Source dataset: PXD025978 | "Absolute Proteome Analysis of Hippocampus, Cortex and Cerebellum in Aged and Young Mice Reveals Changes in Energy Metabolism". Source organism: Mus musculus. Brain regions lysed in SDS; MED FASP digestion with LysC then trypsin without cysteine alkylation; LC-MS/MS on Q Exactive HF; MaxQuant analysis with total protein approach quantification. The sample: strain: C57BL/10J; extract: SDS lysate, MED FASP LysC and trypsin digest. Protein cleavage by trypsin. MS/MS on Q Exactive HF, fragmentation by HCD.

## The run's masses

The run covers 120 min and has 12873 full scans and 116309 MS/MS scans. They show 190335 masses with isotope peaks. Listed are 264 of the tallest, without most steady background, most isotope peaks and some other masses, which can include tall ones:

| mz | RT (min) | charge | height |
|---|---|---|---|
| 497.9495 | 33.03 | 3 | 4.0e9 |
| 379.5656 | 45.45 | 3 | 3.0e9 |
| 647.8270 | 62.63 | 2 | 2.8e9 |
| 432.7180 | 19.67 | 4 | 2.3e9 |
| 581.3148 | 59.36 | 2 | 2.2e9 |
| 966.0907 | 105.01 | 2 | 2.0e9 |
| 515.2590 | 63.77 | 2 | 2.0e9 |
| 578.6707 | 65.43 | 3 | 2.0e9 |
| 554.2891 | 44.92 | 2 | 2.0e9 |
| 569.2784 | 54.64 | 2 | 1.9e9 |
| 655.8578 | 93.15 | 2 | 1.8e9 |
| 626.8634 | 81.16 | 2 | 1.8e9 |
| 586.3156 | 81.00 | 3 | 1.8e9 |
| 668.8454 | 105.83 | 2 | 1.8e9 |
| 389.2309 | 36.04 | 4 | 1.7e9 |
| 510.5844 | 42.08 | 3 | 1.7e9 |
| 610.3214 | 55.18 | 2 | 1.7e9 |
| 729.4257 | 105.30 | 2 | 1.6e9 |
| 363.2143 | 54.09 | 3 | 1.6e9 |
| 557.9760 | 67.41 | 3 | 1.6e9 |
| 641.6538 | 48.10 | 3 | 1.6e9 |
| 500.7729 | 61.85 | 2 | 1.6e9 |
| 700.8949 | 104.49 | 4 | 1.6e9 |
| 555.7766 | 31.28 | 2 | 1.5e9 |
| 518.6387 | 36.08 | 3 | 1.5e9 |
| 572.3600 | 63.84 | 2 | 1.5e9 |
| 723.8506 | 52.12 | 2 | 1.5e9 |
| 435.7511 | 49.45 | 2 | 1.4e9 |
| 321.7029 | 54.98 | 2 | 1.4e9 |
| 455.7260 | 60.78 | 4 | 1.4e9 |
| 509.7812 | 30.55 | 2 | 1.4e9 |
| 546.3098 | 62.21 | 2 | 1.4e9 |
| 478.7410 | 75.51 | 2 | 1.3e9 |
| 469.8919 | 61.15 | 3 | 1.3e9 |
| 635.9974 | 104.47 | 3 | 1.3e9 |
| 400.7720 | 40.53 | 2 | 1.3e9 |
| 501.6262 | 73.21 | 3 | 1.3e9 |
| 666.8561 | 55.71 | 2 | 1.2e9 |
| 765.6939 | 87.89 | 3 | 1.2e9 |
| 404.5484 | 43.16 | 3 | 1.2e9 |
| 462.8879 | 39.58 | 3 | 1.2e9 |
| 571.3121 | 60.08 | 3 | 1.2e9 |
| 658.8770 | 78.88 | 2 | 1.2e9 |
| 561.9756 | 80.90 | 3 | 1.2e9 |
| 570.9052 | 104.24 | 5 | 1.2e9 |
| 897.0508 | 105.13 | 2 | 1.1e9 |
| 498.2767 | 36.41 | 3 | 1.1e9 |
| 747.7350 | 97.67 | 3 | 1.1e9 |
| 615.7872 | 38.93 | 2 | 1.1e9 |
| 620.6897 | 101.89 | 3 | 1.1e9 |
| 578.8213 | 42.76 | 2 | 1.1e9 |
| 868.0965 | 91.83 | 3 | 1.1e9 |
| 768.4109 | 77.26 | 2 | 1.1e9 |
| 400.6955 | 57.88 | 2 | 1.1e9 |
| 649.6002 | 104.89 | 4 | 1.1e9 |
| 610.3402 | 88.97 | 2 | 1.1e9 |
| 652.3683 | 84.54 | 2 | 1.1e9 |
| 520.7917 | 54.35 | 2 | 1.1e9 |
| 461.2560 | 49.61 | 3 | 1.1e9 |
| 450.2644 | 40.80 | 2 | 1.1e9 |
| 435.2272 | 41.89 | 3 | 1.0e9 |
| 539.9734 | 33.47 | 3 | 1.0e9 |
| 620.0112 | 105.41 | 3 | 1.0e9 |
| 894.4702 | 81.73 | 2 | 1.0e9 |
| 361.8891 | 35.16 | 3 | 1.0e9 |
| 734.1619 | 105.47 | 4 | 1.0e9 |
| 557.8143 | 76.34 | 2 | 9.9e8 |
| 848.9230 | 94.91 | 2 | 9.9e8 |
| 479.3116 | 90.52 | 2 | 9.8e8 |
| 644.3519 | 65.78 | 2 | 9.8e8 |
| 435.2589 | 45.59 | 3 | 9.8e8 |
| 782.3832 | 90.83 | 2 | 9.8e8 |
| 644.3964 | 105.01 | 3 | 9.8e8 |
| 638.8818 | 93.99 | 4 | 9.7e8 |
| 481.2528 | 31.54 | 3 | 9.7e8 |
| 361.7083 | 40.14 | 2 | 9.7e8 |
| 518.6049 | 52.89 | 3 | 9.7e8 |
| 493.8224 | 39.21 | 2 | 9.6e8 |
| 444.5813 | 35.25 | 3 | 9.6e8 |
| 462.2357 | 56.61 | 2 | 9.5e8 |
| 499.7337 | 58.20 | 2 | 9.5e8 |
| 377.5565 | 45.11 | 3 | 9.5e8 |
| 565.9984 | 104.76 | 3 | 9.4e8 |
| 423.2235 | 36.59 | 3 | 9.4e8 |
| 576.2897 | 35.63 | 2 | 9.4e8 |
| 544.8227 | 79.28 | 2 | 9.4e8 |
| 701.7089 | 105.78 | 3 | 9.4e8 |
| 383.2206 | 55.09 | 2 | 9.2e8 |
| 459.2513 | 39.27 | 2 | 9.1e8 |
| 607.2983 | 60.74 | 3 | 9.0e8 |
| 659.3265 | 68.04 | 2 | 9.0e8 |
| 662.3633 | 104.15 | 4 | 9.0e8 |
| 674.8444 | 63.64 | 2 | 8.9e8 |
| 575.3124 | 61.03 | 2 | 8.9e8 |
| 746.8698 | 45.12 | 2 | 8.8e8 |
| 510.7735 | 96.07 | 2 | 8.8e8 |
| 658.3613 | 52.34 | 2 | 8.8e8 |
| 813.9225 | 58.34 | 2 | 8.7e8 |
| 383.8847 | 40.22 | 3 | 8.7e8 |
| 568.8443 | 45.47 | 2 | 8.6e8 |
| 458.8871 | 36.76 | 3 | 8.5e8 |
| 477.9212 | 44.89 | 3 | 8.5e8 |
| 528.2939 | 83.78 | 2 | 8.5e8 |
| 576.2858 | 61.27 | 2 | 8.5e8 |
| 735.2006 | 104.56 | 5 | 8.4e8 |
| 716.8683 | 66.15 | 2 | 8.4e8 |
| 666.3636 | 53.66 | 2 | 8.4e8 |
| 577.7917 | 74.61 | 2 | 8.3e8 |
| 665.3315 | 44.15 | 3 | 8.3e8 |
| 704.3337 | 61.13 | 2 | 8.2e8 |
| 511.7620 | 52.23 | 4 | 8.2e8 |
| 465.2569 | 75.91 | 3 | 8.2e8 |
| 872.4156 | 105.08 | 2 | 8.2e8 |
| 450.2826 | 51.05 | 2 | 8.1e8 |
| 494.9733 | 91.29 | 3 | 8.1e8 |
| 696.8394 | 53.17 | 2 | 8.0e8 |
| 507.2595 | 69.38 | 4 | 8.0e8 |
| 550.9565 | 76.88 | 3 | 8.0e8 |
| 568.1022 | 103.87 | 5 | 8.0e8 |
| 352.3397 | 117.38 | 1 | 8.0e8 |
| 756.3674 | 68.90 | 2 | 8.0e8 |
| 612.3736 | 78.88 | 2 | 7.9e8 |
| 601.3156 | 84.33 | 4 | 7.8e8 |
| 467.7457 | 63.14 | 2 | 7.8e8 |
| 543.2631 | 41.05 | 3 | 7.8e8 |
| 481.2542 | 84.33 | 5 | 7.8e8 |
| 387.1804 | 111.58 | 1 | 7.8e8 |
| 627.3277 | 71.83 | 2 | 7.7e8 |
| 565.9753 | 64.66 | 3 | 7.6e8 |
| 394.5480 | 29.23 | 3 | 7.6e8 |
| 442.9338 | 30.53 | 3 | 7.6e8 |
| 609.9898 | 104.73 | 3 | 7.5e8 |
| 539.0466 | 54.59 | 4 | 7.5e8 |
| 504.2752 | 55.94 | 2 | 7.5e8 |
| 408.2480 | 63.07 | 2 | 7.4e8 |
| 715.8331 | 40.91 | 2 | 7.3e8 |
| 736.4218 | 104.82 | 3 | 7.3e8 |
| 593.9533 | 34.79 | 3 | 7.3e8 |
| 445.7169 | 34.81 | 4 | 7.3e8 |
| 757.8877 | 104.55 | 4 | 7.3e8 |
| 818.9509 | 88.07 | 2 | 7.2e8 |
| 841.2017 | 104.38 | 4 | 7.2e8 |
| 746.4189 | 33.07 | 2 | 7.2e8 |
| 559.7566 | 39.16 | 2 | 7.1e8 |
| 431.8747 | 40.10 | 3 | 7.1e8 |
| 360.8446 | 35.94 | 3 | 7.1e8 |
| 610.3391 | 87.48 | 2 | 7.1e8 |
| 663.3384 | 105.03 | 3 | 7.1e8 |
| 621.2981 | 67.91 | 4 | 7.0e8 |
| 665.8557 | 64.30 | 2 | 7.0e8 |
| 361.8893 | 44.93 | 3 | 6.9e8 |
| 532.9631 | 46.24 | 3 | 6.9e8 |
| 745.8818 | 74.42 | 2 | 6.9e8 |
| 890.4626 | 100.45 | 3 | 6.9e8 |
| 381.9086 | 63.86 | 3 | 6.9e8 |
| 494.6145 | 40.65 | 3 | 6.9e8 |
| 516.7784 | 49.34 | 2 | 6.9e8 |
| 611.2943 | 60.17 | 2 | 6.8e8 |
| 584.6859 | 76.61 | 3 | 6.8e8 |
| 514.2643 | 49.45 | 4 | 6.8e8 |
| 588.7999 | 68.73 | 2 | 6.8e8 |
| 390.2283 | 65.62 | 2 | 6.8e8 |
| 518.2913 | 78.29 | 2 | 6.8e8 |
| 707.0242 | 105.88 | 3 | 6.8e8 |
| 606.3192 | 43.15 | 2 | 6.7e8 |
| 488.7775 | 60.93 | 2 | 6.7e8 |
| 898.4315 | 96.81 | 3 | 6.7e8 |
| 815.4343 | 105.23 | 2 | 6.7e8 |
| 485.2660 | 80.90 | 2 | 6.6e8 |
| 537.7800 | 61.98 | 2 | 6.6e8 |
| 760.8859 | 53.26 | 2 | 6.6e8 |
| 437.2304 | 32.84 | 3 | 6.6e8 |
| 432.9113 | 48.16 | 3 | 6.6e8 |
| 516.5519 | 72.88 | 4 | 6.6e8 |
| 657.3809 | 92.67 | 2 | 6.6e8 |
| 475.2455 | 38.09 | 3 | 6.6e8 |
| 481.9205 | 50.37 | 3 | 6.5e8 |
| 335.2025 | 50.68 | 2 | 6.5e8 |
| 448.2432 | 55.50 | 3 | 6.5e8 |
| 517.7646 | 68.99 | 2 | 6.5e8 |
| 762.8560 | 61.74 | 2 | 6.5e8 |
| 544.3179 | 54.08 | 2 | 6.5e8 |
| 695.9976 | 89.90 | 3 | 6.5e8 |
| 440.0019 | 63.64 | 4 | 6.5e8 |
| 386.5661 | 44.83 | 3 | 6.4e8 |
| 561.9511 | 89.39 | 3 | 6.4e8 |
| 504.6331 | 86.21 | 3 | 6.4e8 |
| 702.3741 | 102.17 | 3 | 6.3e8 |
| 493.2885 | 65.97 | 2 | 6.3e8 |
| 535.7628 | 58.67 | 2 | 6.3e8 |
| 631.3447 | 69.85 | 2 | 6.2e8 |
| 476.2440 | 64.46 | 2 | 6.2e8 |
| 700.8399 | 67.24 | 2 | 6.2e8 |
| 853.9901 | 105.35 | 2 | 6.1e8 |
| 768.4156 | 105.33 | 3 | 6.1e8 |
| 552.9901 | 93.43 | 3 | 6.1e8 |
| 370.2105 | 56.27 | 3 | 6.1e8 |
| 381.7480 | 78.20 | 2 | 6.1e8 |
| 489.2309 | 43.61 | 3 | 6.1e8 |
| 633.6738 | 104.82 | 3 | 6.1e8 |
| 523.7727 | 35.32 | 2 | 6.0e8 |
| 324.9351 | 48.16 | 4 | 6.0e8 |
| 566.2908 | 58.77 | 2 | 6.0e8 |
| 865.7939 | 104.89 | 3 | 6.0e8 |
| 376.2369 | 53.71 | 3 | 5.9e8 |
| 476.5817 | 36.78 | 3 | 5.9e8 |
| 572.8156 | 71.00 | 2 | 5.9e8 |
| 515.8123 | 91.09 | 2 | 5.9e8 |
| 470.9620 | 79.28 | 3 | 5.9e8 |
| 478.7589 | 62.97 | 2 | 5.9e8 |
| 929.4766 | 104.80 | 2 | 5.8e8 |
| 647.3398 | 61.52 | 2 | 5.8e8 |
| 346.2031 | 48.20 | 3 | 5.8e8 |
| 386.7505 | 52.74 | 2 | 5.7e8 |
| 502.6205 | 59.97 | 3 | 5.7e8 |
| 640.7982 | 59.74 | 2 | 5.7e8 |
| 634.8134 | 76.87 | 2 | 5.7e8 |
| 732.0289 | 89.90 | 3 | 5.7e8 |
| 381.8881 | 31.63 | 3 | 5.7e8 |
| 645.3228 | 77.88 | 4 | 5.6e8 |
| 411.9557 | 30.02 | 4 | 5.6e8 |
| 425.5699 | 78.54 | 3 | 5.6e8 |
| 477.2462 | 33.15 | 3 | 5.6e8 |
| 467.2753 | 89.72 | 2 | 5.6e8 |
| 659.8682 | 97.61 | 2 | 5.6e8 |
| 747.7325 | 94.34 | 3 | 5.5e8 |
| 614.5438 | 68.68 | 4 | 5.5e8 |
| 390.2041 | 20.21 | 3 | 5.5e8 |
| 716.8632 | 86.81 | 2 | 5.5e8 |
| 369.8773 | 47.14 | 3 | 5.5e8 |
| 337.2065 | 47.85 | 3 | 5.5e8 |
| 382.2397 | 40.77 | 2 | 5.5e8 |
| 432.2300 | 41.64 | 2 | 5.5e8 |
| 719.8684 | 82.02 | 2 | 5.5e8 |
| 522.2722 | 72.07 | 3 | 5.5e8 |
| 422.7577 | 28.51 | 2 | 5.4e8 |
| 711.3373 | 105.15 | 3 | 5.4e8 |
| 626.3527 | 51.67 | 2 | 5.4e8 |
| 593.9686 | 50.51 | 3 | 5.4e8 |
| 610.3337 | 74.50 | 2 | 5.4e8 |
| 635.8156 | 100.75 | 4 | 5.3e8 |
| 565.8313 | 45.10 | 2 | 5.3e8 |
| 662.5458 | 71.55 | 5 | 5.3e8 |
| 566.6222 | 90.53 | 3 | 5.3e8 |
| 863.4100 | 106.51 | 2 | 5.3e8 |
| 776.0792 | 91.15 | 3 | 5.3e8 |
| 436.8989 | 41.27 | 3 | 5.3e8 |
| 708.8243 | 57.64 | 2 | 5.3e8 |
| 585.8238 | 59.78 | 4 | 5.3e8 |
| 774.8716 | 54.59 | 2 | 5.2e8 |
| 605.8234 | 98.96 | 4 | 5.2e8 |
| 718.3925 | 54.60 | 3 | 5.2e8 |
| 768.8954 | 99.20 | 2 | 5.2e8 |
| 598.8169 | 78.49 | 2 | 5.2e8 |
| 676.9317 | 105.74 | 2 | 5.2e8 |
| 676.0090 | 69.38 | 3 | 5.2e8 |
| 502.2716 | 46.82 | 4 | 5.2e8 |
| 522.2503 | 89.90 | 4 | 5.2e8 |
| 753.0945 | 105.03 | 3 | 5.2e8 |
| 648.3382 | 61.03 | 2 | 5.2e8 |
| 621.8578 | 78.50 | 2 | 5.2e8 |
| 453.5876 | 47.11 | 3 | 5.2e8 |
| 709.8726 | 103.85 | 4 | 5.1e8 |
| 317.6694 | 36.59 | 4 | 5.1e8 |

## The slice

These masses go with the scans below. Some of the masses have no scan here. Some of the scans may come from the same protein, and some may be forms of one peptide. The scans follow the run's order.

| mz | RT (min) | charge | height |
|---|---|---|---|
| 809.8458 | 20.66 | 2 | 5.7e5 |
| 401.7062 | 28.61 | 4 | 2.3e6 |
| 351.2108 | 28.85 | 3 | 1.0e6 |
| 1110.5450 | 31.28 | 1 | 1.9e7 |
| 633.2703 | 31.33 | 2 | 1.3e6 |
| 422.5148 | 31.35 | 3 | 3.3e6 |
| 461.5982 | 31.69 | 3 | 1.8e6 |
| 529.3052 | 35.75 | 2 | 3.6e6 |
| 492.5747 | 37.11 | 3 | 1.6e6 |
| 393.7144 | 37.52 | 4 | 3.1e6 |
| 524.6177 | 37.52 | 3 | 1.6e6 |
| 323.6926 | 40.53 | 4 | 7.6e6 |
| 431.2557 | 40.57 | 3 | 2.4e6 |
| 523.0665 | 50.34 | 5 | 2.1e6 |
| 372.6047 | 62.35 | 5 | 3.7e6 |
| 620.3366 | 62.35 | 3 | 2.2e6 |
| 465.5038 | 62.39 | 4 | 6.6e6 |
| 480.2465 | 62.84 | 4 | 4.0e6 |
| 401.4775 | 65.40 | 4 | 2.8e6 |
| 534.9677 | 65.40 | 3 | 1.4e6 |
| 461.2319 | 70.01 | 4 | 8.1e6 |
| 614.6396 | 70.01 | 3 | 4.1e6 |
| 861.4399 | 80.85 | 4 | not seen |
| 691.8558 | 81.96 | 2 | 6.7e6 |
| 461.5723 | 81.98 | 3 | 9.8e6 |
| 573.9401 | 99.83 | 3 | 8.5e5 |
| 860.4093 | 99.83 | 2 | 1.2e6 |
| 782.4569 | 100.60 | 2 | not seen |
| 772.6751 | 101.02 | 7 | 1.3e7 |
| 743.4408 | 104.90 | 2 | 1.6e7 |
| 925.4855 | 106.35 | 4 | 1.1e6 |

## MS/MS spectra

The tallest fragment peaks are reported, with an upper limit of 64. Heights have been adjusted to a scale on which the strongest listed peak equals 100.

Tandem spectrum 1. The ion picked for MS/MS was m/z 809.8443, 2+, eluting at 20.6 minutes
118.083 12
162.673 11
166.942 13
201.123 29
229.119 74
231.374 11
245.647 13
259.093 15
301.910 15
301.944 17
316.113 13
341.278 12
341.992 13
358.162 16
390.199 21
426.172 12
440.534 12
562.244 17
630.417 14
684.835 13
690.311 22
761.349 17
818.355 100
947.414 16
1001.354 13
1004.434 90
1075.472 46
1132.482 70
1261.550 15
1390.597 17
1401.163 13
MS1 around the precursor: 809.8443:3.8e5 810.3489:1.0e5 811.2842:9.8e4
Best candidate: VEEEGAGEGAGAGDGADK (prob. 99%)
Fragment assignments: a2 (201.123), b2 (229.119), int. EE (259.093), int. EEG (316.113), b3 (358.162), y4 (390.199), y6 (562.244), y8 (690.311), y9 (761.349), y10 (818.355), y11 (947.414), y12 (1004.434), y13 (1075.472), y14 (1132.482), y15 (1261.550), y16 (1390.597)

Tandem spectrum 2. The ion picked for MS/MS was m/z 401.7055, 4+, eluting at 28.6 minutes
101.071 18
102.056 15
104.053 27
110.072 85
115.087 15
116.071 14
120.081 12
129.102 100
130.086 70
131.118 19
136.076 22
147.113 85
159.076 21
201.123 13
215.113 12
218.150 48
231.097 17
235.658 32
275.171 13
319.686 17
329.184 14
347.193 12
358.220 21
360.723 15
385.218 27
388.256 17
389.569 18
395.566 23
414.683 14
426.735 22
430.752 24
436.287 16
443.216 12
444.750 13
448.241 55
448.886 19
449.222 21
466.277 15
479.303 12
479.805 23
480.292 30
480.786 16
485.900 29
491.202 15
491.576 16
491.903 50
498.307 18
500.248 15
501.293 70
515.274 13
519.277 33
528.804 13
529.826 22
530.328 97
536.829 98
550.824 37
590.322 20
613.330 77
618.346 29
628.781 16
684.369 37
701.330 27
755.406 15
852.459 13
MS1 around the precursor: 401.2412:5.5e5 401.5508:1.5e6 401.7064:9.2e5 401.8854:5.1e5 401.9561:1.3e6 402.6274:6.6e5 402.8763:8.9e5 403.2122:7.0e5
Best candidate: LQQHNMPHTELGAK (prob. 99%)
Fragment assignments: immonium Q (101.071), immonium E (102.056), immonium M (104.053), immonium H (110.072), y1-H2O (129.102), y1-NH3 (130.086), y1 (147.113), y2-NH3 (201.123), y2 (218.150), y3 (275.171), y4 (388.256), y8^2+ (426.735), y6 (618.346), y7 (755.406), y8 (852.459)

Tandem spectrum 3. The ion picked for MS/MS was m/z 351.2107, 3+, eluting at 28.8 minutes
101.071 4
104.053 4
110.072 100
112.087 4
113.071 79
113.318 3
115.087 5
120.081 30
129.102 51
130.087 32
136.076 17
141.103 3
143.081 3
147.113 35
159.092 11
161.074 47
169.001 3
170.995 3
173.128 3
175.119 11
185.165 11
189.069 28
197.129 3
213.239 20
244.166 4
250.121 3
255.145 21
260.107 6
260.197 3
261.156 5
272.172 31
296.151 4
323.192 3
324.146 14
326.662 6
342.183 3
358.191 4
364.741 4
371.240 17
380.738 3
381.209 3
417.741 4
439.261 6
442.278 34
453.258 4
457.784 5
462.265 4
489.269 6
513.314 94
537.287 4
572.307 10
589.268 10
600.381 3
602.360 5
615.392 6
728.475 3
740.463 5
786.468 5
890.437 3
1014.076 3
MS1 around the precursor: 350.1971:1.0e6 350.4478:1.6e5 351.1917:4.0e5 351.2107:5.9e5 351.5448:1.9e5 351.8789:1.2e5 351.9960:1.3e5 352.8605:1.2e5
Best candidate: HWLIRQAK (prob. 80%)
Fragment assignments: immonium Q (101.071), immonium H (110.072), immonium R-NH3 (112.087), y1-H2O (129.102), y1-NH3 (130.087), y1 (147.113), immonium W (159.092), a2 (296.151), b2 (324.146), y6^2+ (364.741), b6^2+ (417.741), b7^2+ (453.258), y7^2+ (457.784), y5 (615.392), y6 (728.475)

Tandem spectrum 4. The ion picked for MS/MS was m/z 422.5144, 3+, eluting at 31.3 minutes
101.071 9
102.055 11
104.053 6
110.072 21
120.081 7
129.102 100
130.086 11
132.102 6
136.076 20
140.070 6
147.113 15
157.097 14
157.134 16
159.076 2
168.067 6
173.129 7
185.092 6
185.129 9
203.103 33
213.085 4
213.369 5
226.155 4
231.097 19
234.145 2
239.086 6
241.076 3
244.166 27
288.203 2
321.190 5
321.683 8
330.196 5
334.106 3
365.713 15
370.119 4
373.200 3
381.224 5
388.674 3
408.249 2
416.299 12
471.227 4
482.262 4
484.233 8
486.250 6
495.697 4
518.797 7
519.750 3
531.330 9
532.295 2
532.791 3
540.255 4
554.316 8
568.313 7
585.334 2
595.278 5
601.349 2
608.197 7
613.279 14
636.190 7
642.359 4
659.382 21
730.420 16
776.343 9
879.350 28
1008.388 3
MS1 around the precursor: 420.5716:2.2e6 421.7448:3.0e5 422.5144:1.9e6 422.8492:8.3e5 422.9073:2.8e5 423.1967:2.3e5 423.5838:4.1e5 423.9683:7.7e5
Best candidate: GVTECYECHPK (prob. 99%)
Fragment assignments: immonium E (102.055), immonium H (110.072), a2 (129.102), y1-NH3 (130.086), immonium Y (136.076), y1 (147.113), b2 (157.097), int. TE-CO (203.103), int. TE-H2O (213.085), y2-H2O (226.155), int. TE (231.097), int. CH (241.076), y2 (244.166), int. TEC (334.106), int. ECH (370.119), y3 (381.224), y6^2+ (388.674), y4 (484.233), y8-H2O^2+ (495.697), y5 (613.279), y6 (776.343), y7 (879.350), y8 (1008.388)

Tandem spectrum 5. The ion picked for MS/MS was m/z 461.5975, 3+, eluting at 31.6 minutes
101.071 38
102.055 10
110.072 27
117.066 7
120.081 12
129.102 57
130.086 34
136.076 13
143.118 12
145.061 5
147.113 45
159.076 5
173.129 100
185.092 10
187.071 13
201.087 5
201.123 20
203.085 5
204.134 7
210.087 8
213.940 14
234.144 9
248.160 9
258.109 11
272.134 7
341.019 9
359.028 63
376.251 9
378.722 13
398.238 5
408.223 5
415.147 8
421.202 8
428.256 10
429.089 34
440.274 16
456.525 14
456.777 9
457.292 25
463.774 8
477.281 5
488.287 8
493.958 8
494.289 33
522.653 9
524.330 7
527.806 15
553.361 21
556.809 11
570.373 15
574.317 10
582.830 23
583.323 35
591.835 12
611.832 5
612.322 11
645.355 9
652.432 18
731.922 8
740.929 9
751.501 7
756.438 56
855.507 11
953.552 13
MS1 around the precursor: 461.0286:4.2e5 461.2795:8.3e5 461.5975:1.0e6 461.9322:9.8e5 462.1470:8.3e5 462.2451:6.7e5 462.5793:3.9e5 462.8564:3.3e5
Best candidate: SLQTSDVVIHRK (prob. 99%)
Fragment assignments: immonium Q (101.071), immonium H (110.072), y1-H2O (129.102), y1-NH3 (130.086), y1 (147.113), a2 (173.129), b2 (201.123), y6^2+ (376.251), y3 (440.274), y8^2+ (477.281), y9^2+ (527.806), y4 (553.361), y10-H2O^2+ (582.830), y10-NH3^2+ (583.323), y10^2+ (591.835), y5 (652.432), y6 (751.501), y8 (953.552)

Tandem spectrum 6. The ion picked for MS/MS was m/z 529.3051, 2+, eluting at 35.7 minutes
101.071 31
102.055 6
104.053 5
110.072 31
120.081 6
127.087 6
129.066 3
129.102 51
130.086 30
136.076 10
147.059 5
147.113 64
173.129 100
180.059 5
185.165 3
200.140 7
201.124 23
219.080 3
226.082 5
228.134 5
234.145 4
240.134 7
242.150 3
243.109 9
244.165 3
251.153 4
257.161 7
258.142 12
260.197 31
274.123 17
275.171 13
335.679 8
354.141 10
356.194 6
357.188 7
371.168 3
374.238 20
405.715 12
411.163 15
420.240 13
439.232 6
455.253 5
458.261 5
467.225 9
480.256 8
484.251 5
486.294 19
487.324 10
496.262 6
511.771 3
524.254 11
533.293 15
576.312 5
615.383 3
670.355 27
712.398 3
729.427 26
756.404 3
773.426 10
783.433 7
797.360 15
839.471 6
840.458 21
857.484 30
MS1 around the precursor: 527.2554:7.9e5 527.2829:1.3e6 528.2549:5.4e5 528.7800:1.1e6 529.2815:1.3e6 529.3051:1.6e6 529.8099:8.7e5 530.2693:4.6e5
Best candidate: SLQNQIVQK (prob. 99%)
Fragment assignments: immonium Q (101.071), y1-H2O (129.102), y1-NH3 (130.086), y1 (147.113), a2 (173.129), int. VQ-CO (200.140), b2 (201.124), int. VQ (228.134), int. LQ (242.150), int. QN (243.109), y4^2+ (244.165), y2-H2O (257.161), y2-NH3 (258.142), y2 (275.171), int. LQN (356.194), int. QNQ (371.168), y3 (374.238), int. LQNQ (484.251), y4 (487.324), y5 (615.383), y6-NH3 (712.398), y6 (729.427), b7 (783.433), y7-NH3 (840.458), y7 (857.484)

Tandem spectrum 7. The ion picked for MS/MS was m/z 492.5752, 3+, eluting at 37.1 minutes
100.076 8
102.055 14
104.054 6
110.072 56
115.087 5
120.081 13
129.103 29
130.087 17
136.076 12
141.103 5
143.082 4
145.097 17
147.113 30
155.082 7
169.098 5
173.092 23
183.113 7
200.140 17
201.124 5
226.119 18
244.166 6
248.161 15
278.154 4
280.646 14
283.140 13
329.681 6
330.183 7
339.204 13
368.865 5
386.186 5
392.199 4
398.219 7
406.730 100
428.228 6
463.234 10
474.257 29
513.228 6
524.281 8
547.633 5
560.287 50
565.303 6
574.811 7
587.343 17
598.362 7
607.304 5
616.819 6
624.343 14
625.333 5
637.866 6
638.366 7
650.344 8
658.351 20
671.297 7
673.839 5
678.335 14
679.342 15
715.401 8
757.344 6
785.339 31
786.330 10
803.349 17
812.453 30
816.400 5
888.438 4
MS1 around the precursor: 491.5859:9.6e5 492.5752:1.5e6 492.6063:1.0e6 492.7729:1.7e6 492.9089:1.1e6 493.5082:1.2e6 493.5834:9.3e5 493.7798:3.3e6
Best candidate: ENMRTGNLPANMK (prob. 99%)
Fragment assignments: a1 (102.055), immonium M (104.054), y1-H2O (129.103), y1-NH3 (130.087), y1 (147.113), y2 (278.154), y5^2+ (280.646), int. PAN (283.140), y3 (392.199), y4 (463.234), b4-H2O (513.228), y5 (560.287), y11^2+ (616.819), b6-H2O (671.297), y12^2+ (673.839), b7-H2O (785.339), b7-NH3 (786.330), b7 (803.349)

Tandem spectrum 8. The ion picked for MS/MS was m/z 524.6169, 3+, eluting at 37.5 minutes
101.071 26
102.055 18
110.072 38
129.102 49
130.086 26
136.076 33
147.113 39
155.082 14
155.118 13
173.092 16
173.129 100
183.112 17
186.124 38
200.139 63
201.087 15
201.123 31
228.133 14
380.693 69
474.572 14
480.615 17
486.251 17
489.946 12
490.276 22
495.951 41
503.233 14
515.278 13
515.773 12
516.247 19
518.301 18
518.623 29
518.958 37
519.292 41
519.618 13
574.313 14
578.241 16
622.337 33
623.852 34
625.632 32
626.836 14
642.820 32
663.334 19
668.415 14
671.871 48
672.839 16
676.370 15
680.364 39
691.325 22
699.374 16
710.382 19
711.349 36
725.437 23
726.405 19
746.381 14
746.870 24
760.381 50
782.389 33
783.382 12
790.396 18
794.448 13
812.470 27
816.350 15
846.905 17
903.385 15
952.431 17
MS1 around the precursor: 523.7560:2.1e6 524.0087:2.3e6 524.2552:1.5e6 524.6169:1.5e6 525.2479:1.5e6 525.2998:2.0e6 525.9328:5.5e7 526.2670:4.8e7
Best candidate: IGRIIDGSPADRCAK (prob. 90%)
Fragment assignments: y1-H2O (129.102), y1-NH3 (130.086), y1 (147.113), y2-H2O (200.139), y2-NH3 (201.123), y7^2+ (380.693), prec-H2O^3+ (518.623), prec-H2O^3+ M+1 (518.958), prec-H2O^3+ M+2 (519.292), y6 (663.334), b6 (668.415), b7 (725.437), y7 (760.381), b8-H2O (794.448), b8 (812.470)

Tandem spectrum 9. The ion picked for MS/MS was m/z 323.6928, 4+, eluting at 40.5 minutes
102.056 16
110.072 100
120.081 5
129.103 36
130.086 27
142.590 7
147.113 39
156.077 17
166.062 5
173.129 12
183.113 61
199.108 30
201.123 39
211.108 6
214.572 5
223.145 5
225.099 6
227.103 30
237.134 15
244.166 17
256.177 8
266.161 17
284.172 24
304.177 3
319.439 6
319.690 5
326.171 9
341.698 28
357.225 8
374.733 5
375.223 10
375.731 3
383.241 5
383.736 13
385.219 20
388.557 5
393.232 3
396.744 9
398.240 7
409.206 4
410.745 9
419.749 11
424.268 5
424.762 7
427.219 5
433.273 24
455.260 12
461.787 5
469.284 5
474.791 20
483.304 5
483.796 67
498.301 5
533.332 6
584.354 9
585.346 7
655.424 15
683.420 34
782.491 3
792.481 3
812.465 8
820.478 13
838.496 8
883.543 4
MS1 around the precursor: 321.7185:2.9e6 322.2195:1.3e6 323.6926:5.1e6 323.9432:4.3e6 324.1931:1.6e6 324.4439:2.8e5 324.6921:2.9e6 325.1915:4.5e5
Best candidate: PEVTVRLNVHK (prob. 99%)
Fragment assignments: immonium E (102.056), immonium H (110.072), y1-H2O (129.103), y1-NH3 (130.086), y2^2+ (142.590), y1 (147.113), int. VT-CO (173.129), int. VT-H2O (183.113), a2 (199.108), int. VT (201.123), b2 (227.103), int. VH (237.134), int. VR (256.177), y2-H2O (266.161), y2 (284.172), prec-NH3^4+ (319.439), prec-NH3^4+ M+1 (319.690), b3 (326.171), b6^2+ (341.698), int. TVR (357.225), y6-NH3^2+ (375.223), y3 (383.241), y6^2+ (383.736), b7^2+ (398.240), b4-H2O (409.206), y7-NH3^2+ (424.762), b4 (427.219), y7^2+ (433.273), b8^2+ (455.260), y8-H2O^2+ (474.791), int. VRLN (483.304), y8^2+ (483.796), y9^2+ (533.332)

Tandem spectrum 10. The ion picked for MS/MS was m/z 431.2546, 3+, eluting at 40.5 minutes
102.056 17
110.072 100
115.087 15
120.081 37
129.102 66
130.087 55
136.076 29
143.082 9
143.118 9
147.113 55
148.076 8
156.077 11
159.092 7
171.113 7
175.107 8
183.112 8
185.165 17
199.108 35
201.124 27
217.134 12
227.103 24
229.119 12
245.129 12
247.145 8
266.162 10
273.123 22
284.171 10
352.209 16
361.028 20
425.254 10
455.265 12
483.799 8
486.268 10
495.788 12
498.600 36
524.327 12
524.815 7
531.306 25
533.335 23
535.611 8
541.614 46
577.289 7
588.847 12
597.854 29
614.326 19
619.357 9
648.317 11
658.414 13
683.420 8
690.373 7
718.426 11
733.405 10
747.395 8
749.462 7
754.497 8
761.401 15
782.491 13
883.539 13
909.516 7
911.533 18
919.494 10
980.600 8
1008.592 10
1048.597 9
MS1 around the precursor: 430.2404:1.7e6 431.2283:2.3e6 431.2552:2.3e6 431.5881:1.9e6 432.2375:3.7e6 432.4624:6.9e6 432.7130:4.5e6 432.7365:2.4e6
The same neutral mass as scan 9, in a different charge state and at about the same time. Recurring here: that scan's b2, b8^2+, y1, y2, y8^2+ and y9^2+.
Best candidate: PEVTVRLNVHK (prob. 99%)
Fragment assignments: immonium E (102.056), immonium H (110.072), y1-H2O (129.102), y1-NH3 (130.087), y1 (147.113), a2 (199.108), b2 (227.103), y2-H2O (266.162), y2 (284.171), prec-H2O^3+ (425.254), b8^2+ (455.265), y8^2+ (483.799), b9-H2O^2+ (495.788), y9-H2O^2+ (524.327), y9-NH3^2+ (524.815), y9^2+ (533.335), y10-H2O^2+ (588.847), y10^2+ (597.854), b8 (909.516), a9 (980.600), b9 (1008.592)

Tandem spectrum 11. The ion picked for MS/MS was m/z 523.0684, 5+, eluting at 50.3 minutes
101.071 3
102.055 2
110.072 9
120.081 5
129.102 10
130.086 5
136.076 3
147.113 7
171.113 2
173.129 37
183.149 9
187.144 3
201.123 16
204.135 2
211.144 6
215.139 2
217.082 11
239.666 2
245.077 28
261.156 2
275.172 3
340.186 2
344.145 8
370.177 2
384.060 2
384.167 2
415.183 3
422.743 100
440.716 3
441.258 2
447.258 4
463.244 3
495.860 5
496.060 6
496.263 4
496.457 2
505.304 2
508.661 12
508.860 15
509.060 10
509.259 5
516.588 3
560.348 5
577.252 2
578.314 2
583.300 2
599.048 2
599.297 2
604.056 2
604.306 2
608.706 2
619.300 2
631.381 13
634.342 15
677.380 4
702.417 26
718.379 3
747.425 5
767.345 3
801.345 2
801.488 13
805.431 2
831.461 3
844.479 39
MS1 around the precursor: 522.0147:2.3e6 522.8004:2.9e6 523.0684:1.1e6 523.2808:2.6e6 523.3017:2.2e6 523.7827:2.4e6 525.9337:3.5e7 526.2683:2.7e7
Best candidate: none found

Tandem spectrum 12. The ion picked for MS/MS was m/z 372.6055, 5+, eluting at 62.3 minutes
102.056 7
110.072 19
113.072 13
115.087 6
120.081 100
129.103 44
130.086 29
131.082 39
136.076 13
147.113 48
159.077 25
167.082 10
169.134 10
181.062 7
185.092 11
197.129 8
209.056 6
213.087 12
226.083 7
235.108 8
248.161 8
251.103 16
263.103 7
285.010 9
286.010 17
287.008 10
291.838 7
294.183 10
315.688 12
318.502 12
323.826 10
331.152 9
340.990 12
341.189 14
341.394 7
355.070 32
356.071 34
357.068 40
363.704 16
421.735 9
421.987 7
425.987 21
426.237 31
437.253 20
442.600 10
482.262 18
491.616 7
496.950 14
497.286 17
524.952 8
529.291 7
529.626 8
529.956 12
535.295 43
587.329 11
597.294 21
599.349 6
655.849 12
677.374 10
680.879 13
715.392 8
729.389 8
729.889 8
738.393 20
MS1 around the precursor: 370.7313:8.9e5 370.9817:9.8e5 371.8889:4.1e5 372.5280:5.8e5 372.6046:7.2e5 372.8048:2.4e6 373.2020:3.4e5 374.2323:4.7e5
Best candidate: ASPDYERIINLRHFK (prob. 90%)
Fragment assignments: immonium E (102.056), immonium H (110.072), immonium F (120.081), y1-H2O (129.103), y1-NH3 (130.086), a2 (131.082), immonium Y (136.076), y1 (147.113), b2 (159.077), y2 (294.183), y13^5+ (340.990), y13^5+ M+1 (341.189), y13^5+ M+2 (341.394), y10^3+ (442.600), y11^3+ (496.950), y11^3+ M+1 (497.286), y12^3+ (535.295)

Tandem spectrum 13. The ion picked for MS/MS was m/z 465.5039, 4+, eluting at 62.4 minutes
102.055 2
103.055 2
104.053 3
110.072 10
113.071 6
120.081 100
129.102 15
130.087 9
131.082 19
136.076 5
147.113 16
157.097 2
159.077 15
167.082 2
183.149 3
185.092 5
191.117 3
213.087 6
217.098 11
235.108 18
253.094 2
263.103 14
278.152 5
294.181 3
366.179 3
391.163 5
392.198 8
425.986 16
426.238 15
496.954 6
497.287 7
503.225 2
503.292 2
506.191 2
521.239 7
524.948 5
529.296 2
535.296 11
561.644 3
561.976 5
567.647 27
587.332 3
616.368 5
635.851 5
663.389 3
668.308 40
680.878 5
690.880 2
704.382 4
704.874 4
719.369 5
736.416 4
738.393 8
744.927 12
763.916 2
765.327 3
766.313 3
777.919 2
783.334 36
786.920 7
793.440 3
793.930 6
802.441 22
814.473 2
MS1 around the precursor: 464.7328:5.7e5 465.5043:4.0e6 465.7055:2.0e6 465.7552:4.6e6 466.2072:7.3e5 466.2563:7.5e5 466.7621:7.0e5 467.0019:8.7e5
The same neutral mass as scan 12, in a different charge state and at about the same time. The peaks in common include that scan's b2, y1, y2, y11^3+ and y12^3+.
Best candidate: ASPDYERIINLRHFK (prob. 99%)
Fragment assignments: immonium E (102.055), immonium H (110.072), immonium F (120.081), y1-H2O (129.102), y1-NH3 (130.087), a2 (131.082), immonium Y (136.076), y1 (147.113), int. SP-CO (157.097), b2 (159.077), int. SP-H2O (167.082), int. SP (185.092), int. PD (213.087), y2 (294.181), y13^4+ (425.986), y13^4+ M+1 (426.238), y11^3+ (496.954), y11^3+ M+1 (497.287), y12^3+ (535.296), y13^3+ (567.647), y10^2+ (663.389), y11-NH3^2+ (736.416), y11^2+ (744.927), y12-H2O^2+ (793.440), y12-NH3^2+ (793.930), y12^2+ (802.441), y6 (814.473)

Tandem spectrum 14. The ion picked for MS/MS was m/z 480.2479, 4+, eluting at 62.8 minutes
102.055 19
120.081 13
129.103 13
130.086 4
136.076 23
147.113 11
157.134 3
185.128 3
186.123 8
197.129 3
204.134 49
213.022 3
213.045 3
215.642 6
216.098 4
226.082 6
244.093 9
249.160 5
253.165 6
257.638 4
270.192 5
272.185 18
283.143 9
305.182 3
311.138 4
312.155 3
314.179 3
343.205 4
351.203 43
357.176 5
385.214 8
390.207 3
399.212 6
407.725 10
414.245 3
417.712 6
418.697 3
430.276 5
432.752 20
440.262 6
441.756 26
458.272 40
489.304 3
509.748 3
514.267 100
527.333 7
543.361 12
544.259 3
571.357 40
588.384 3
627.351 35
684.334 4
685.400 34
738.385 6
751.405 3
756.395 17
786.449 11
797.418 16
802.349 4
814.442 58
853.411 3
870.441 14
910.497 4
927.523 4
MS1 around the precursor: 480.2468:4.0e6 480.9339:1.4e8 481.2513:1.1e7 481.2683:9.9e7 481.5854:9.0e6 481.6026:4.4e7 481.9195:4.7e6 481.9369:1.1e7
Best candidate: none found

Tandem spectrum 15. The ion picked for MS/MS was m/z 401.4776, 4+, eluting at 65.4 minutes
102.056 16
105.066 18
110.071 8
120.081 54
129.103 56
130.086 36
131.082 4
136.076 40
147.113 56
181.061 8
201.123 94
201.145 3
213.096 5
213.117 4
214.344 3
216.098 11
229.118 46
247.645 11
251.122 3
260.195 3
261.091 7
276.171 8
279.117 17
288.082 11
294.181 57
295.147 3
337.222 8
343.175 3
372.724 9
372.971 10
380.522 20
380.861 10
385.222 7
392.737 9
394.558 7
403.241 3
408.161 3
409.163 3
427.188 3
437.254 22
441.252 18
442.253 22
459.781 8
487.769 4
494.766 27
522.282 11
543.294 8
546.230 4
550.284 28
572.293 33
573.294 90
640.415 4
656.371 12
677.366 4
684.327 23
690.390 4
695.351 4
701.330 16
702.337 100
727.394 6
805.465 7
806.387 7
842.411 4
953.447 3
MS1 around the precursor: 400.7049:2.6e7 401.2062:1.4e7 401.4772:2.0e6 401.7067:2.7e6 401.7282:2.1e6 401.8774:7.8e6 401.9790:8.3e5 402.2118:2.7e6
Best candidate: DLRHYLNLRFQK (prob. 98%)
Fragment assignments: immonium H (110.071), immonium F (120.081), y1-H2O (129.103), y1-NH3 (130.086), immonium Y (136.076), y1 (147.113), a2 (201.123), b2 (229.118), b5^2+ (343.175), y11^4+ (372.724), y11^4+ M+1 (372.971), b3 (385.222), b9^3+ (394.558), y6^2+ (403.241), y7^2+ (459.781), b4 (522.282), y6 (805.465)

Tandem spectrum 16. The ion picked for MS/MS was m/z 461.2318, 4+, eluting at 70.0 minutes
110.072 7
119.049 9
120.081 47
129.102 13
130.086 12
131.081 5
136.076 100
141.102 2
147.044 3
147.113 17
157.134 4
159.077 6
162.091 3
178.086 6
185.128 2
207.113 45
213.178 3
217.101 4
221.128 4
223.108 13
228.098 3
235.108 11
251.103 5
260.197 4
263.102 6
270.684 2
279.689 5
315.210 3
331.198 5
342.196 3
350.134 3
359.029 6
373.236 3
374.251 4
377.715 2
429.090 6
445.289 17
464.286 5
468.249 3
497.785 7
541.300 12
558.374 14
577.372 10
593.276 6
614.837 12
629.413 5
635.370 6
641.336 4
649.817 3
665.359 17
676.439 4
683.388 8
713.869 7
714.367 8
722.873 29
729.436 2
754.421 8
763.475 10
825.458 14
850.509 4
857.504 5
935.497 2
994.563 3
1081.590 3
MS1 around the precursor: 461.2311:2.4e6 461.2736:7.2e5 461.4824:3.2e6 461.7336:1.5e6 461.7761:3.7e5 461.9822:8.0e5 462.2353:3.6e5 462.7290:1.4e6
Best candidate: YSFDTFSHQRPCLLK (prob. 99%)
Fragment assignments: immonium H (110.072), immonium F (120.081), y1-H2O (129.102), y1-NH3 (130.086), immonium Y (136.076), y1 (147.113), int. SF-CO (207.113), int. CL (217.101), a2 (223.108), int. SF (235.108), b2 (251.103), y2 (260.197), int. FD (263.102), int. SFD (350.134), y8^2+ (497.785), y9^2+ (541.300), y10^2+ (614.837), y11^2+ (665.359), y12-H2O^2+ (713.869), y12-H2O^2+ M+1 (714.367), y12^2+ (722.873), y7 (857.504), y8 (994.563), y9 (1081.590)

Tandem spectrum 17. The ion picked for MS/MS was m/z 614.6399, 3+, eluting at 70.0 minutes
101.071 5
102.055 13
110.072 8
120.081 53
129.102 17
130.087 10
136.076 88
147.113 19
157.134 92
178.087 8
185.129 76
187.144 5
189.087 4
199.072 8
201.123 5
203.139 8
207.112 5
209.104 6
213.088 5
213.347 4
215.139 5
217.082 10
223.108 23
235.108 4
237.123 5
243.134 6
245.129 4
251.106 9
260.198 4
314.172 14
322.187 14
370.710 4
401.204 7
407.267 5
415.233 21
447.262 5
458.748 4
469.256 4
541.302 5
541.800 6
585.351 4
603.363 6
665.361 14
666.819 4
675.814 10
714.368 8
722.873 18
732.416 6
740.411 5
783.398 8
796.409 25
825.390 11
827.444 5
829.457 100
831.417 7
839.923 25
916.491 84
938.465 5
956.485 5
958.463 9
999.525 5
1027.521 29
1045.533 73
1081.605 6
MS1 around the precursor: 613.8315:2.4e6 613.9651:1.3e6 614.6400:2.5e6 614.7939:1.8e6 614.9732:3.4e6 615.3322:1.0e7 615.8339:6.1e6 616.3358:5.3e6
Same neutral mass as scan 16, at another charge and at about the same time. Shared peaks include scan 16's b2, y1, y2, y9, y9^2+, y11^2+ and y12^2+.
Best candidate: YSFDTFSHQRPCLLK (prob. 99%)
Fragment assignments: immonium Q (101.071), immonium H (110.072), immonium F (120.081), y1-H2O (129.102), y1-NH3 (130.087), immonium Y (136.076), y1 (147.113), y3^2+ (187.144), a2 (223.108), b2 (251.106), y2 (260.198), y9^2+ (541.302), y9^2+ M+1 (541.800), y11^2+ (665.361), y12-NH3^2+ (714.368), y12^2+ (722.873), y13^2+ (796.409), y14-NH3^2+ (831.417), y14^2+ (839.923), y9 (1081.605)

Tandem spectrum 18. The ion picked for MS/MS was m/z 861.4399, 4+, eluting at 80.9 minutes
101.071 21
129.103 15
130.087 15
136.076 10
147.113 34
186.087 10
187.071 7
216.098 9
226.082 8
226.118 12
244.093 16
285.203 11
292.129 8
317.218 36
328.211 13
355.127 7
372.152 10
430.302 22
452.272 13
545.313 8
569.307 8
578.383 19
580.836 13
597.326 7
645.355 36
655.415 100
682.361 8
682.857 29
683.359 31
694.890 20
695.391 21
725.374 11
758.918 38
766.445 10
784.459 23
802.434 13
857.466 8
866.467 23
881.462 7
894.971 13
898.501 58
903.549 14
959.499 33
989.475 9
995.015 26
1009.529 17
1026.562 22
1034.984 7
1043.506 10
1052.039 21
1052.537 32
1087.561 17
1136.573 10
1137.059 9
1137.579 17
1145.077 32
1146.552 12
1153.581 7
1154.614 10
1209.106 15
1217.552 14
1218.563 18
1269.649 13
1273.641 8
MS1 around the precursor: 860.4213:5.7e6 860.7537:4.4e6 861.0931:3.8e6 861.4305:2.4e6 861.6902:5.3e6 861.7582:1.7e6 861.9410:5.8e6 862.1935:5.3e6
Best candidate: RKPPVPLDWAEVQSQGEANADQQNEPQLGLK (prob. 99%)
Fragment assignments: immonium Q (101.071), y1-H2O (129.103), y1-NH3 (130.087), y1 (147.113), int. QG (186.087), int. GE (187.071), int. QS (216.098), int. PQ (226.118), int. DQ (244.093), b2 (285.203), y3 (317.218), y6^2+ (328.211), int. DQQ (372.152), y4 (430.302), b8^2+ (452.272), b9^2+ (545.313), y10-NH3^2+ (569.307), b5 (578.383), b10^2+ (580.836), b11^2+ (645.355), y6 (655.415), b12^2+ (694.890), b12^2+ M+1 (695.391), b20^3+ (725.374), b13^2+ (758.918), y7-H2O (766.445), y7 (784.459), b14^2+ (802.434), b15-H2O^2+ (857.466), b15^2+ (866.467), y8-NH3 (881.462), b16^2+ (894.971), y8 (898.501), b8 (903.549), b17^2+ (959.499), b18^2+ (995.015), y9-NH3 (1009.529), y9 (1026.562), b19^2+ (1052.039), b19^2+ M+1 (1052.537), b20^2+ (1087.561), b21-NH3^2+ (1136.573), y10-NH3 (1137.579), b21^2+ (1145.077), y10 (1154.614), b22^2+ (1209.106), y11 (1269.649)

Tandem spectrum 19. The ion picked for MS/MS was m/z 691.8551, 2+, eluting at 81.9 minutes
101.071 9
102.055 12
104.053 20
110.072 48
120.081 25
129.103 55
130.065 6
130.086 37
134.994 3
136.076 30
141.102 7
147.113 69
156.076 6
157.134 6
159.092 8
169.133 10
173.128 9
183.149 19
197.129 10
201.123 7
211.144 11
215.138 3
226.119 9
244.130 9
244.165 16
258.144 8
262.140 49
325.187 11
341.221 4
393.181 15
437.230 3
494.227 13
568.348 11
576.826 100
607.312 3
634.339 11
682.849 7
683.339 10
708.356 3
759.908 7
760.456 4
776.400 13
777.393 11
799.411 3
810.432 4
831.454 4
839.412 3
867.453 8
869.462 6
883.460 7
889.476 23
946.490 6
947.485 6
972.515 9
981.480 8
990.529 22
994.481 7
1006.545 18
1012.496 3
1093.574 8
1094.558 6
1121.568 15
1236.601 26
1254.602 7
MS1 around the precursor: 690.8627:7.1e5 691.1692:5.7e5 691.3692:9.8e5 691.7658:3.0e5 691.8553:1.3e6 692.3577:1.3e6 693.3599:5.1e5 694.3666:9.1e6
Best candidate: DDIRYLLTMDK (prob. 99%)
Fragment assignments: immonium M (104.053), y1-H2O (129.103), y1-NH3 (130.086), immonium Y (136.076), y1 (147.113), int. LT-H2O (197.129), int. LT (215.138), y2-H2O (244.130), y2 (262.140), y3 (393.181), y4 (494.227), y9^2+ (576.826), y5 (607.312), y10^2+ (634.339), prec-H2O^2+ (682.849), prec-NH3^2+ (683.339), b6 (776.400), y7 (883.460), b7 (889.476), b8-H2O (972.515), b8 (990.529), a9 (1093.574), b9 (1121.568), b10 (1236.601)

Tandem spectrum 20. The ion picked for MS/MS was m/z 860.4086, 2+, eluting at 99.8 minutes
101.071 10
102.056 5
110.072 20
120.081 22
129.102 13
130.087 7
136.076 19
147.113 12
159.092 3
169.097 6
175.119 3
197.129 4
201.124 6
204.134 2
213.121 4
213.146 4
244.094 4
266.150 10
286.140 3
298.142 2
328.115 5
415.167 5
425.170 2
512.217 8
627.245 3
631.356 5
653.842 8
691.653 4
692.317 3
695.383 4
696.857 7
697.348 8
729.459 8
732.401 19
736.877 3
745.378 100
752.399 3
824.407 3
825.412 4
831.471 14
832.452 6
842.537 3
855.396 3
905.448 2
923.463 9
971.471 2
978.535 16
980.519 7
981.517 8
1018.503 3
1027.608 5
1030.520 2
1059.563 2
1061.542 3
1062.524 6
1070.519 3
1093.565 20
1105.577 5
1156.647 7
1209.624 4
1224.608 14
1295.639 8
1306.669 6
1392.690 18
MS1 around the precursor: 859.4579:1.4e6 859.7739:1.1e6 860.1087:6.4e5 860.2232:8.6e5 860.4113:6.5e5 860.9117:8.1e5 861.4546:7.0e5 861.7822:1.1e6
Best candidate: DDPPAMDFVTSAANLR (prob. 99%)
Fragment assignments: immonium F (120.081), int. PA (169.097), y1 (175.119), int. VT (201.124), int. PPA (266.150), b3 (328.115), int. PAMD (415.167), b4 (425.170), int. PPAMD (512.217), b6 (627.245), y6 (631.356), y13^2+ (696.857), y7 (732.401), y14^2+ (745.378), y8 (831.471), y9 (978.535), y10 (1093.565), y11 (1224.608), y12 (1295.639), y13 (1392.690)

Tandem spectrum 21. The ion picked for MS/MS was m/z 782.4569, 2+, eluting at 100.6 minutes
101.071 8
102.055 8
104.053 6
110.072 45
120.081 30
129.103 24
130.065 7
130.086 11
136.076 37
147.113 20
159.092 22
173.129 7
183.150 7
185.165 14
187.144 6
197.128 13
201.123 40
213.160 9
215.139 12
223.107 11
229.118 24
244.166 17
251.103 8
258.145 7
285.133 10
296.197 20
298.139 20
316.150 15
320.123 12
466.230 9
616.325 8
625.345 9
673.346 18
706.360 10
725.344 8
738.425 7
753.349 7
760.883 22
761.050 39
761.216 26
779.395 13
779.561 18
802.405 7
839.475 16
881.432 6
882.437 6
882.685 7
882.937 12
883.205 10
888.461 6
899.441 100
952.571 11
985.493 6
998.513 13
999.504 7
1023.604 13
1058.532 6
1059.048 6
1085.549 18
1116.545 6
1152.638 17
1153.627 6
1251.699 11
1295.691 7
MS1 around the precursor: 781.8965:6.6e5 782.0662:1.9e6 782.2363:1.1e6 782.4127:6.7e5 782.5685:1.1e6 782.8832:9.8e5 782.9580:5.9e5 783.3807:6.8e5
Best candidate: no confident match

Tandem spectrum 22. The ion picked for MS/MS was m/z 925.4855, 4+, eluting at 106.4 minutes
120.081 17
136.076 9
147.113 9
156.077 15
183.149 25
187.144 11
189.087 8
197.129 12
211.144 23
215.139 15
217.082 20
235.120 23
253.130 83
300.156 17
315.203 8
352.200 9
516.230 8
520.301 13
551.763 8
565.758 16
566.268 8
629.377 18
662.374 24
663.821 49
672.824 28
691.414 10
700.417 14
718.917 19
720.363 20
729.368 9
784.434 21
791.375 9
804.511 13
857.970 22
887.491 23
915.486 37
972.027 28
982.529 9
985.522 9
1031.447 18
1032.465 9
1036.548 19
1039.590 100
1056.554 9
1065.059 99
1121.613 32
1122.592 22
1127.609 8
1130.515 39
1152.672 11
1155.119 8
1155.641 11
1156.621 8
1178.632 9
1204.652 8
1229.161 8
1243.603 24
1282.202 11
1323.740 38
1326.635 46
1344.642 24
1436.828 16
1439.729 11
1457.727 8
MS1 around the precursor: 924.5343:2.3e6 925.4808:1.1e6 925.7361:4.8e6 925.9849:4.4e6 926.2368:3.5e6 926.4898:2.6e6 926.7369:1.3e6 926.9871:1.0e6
Best candidate: SELNAYSHEVITILGEIDFMLGNLPELASARPAK (prob. 99%)
Fragment assignments: immonium F (120.081), immonium Y (136.076), y1 (147.113), int. LP-CO (183.149), int. IT-CO (187.144), a2 (189.087), int. IT-H2O (197.129), int. LP (211.144), int. IT (215.139), b2 (217.082), int. LGE (300.156), y3 (315.203), b9^2+ (516.230), y10^2+ (520.301), b10^2+ (565.758), y6 (629.377), y13^2+ (662.374), b12-H2O^2+ (663.821), b12^2+ (672.824), y7 (700.417), y14^2+ (718.917), b13-H2O^2+ (720.363), b13^2+ (729.368), y15^2+ (784.434), y16^2+ (857.970), y17^2+ (915.486), y18^2+ (972.027), b9 (1031.447), y19^2+ (1036.548), y10 (1039.590), y20-NH3^2+ (1056.554), y20^2+ (1065.059), y21^2+ (1121.613), b10 (1130.515), y11 (1152.672), b11 (1243.603), y13 (1323.740), b12-H2O (1326.635), b12 (1344.642), y14 (1436.828), b13-H2O (1439.729), b13 (1457.727)

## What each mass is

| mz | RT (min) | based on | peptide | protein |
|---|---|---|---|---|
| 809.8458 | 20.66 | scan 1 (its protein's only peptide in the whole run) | VEEEGAGEGAGAGDGADK | Kcnj9 (rests on one peptide) |
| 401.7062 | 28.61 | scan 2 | LQQHNMPHTELGAK | Magi2 |
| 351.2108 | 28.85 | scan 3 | HWLIRQAK (uncertain) | Gns, if the peptide is right |
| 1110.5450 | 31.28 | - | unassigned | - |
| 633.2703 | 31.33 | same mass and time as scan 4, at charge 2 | GVTECYECHPK | Uba2 |
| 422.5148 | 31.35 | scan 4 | GVTECYECHPK | Uba2 |
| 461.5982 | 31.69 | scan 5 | SLQTSDVVIHRK | Magi2 |
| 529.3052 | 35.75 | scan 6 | SLQNQIVQK | Aldh3a2 |
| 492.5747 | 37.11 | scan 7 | ENMRTGNLPANMK | Ptpre |
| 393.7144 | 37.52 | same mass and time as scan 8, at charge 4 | IGRIIDGSPADRCAK | Magi2 |
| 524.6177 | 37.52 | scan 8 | IGRIIDGSPADRCAK | Magi2 |
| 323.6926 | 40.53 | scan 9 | PEVTVRLNVHK | Uba2 |
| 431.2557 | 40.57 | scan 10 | PEVTVRLNVHK | Uba2 |
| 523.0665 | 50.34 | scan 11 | unassigned | - |
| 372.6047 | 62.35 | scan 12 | ASPDYERIINLRHFK | Aldh3a2 |
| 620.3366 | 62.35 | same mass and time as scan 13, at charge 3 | ASPDYERIINLRHFK | Aldh3a2 |
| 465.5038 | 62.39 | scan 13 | ASPDYERIINLRHFK | Aldh3a2 |
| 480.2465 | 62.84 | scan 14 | unassigned | - |
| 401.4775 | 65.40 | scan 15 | DLRHYLNLRFQK | Magi2 |
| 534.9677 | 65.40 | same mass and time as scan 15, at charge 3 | DLRHYLNLRFQK | Magi2 |
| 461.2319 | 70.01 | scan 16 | YSFDTFSHQRPCLLK | Aldh3a2 |
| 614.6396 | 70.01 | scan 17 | YSFDTFSHQRPCLLK | Aldh3a2 |
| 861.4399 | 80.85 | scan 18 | RKPPVPLDWAEVQSQGEANADQQNEPQLGLK | Uba2 |
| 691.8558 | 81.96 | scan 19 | DDIRYLLTMDK | Uba2 |
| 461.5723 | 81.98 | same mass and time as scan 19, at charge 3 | DDIRYLLTMDK | Uba2 |
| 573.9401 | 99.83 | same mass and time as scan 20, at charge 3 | DDPPAMDFVTSAANLR | Uba2 |
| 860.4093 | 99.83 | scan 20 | DDPPAMDFVTSAANLR | Uba2 |
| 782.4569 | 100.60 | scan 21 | unassigned | - |
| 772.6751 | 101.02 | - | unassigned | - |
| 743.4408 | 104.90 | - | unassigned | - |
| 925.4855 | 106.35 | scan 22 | SELNAYSHEVITILGEIDFMLGNLPELASARPAK | Aldh3a2 |

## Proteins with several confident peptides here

- Scans 2, 5, 8 and 15: 4 peptides of Membrane-associated guanylate kinase, WW and PDZ domain-containing protein 2 (Magi2, Q9WVQ1). These scans cover residues 107-118, 386-399, 914-925 and 953-967 of its 1275 residues.
- Scans 4, 9, 10, 18, 19 and 20: 5 peptides of SUMO-activating enzyme subunit 2 (Uba2, Q9Z1F9). These scans cover residues 154-164, 261-271, 276-306, 345-360 and 446-456 of its 638 residues.
- Scans 6, 12, 13, 16, 17 and 22: 4 peptides of Aldehyde dehydrogenase family 3 member A2 (Aldh3a2, P47740). These scans cover residues 52-85, 252-260, 275-289 and 414-428 of its 484 residues.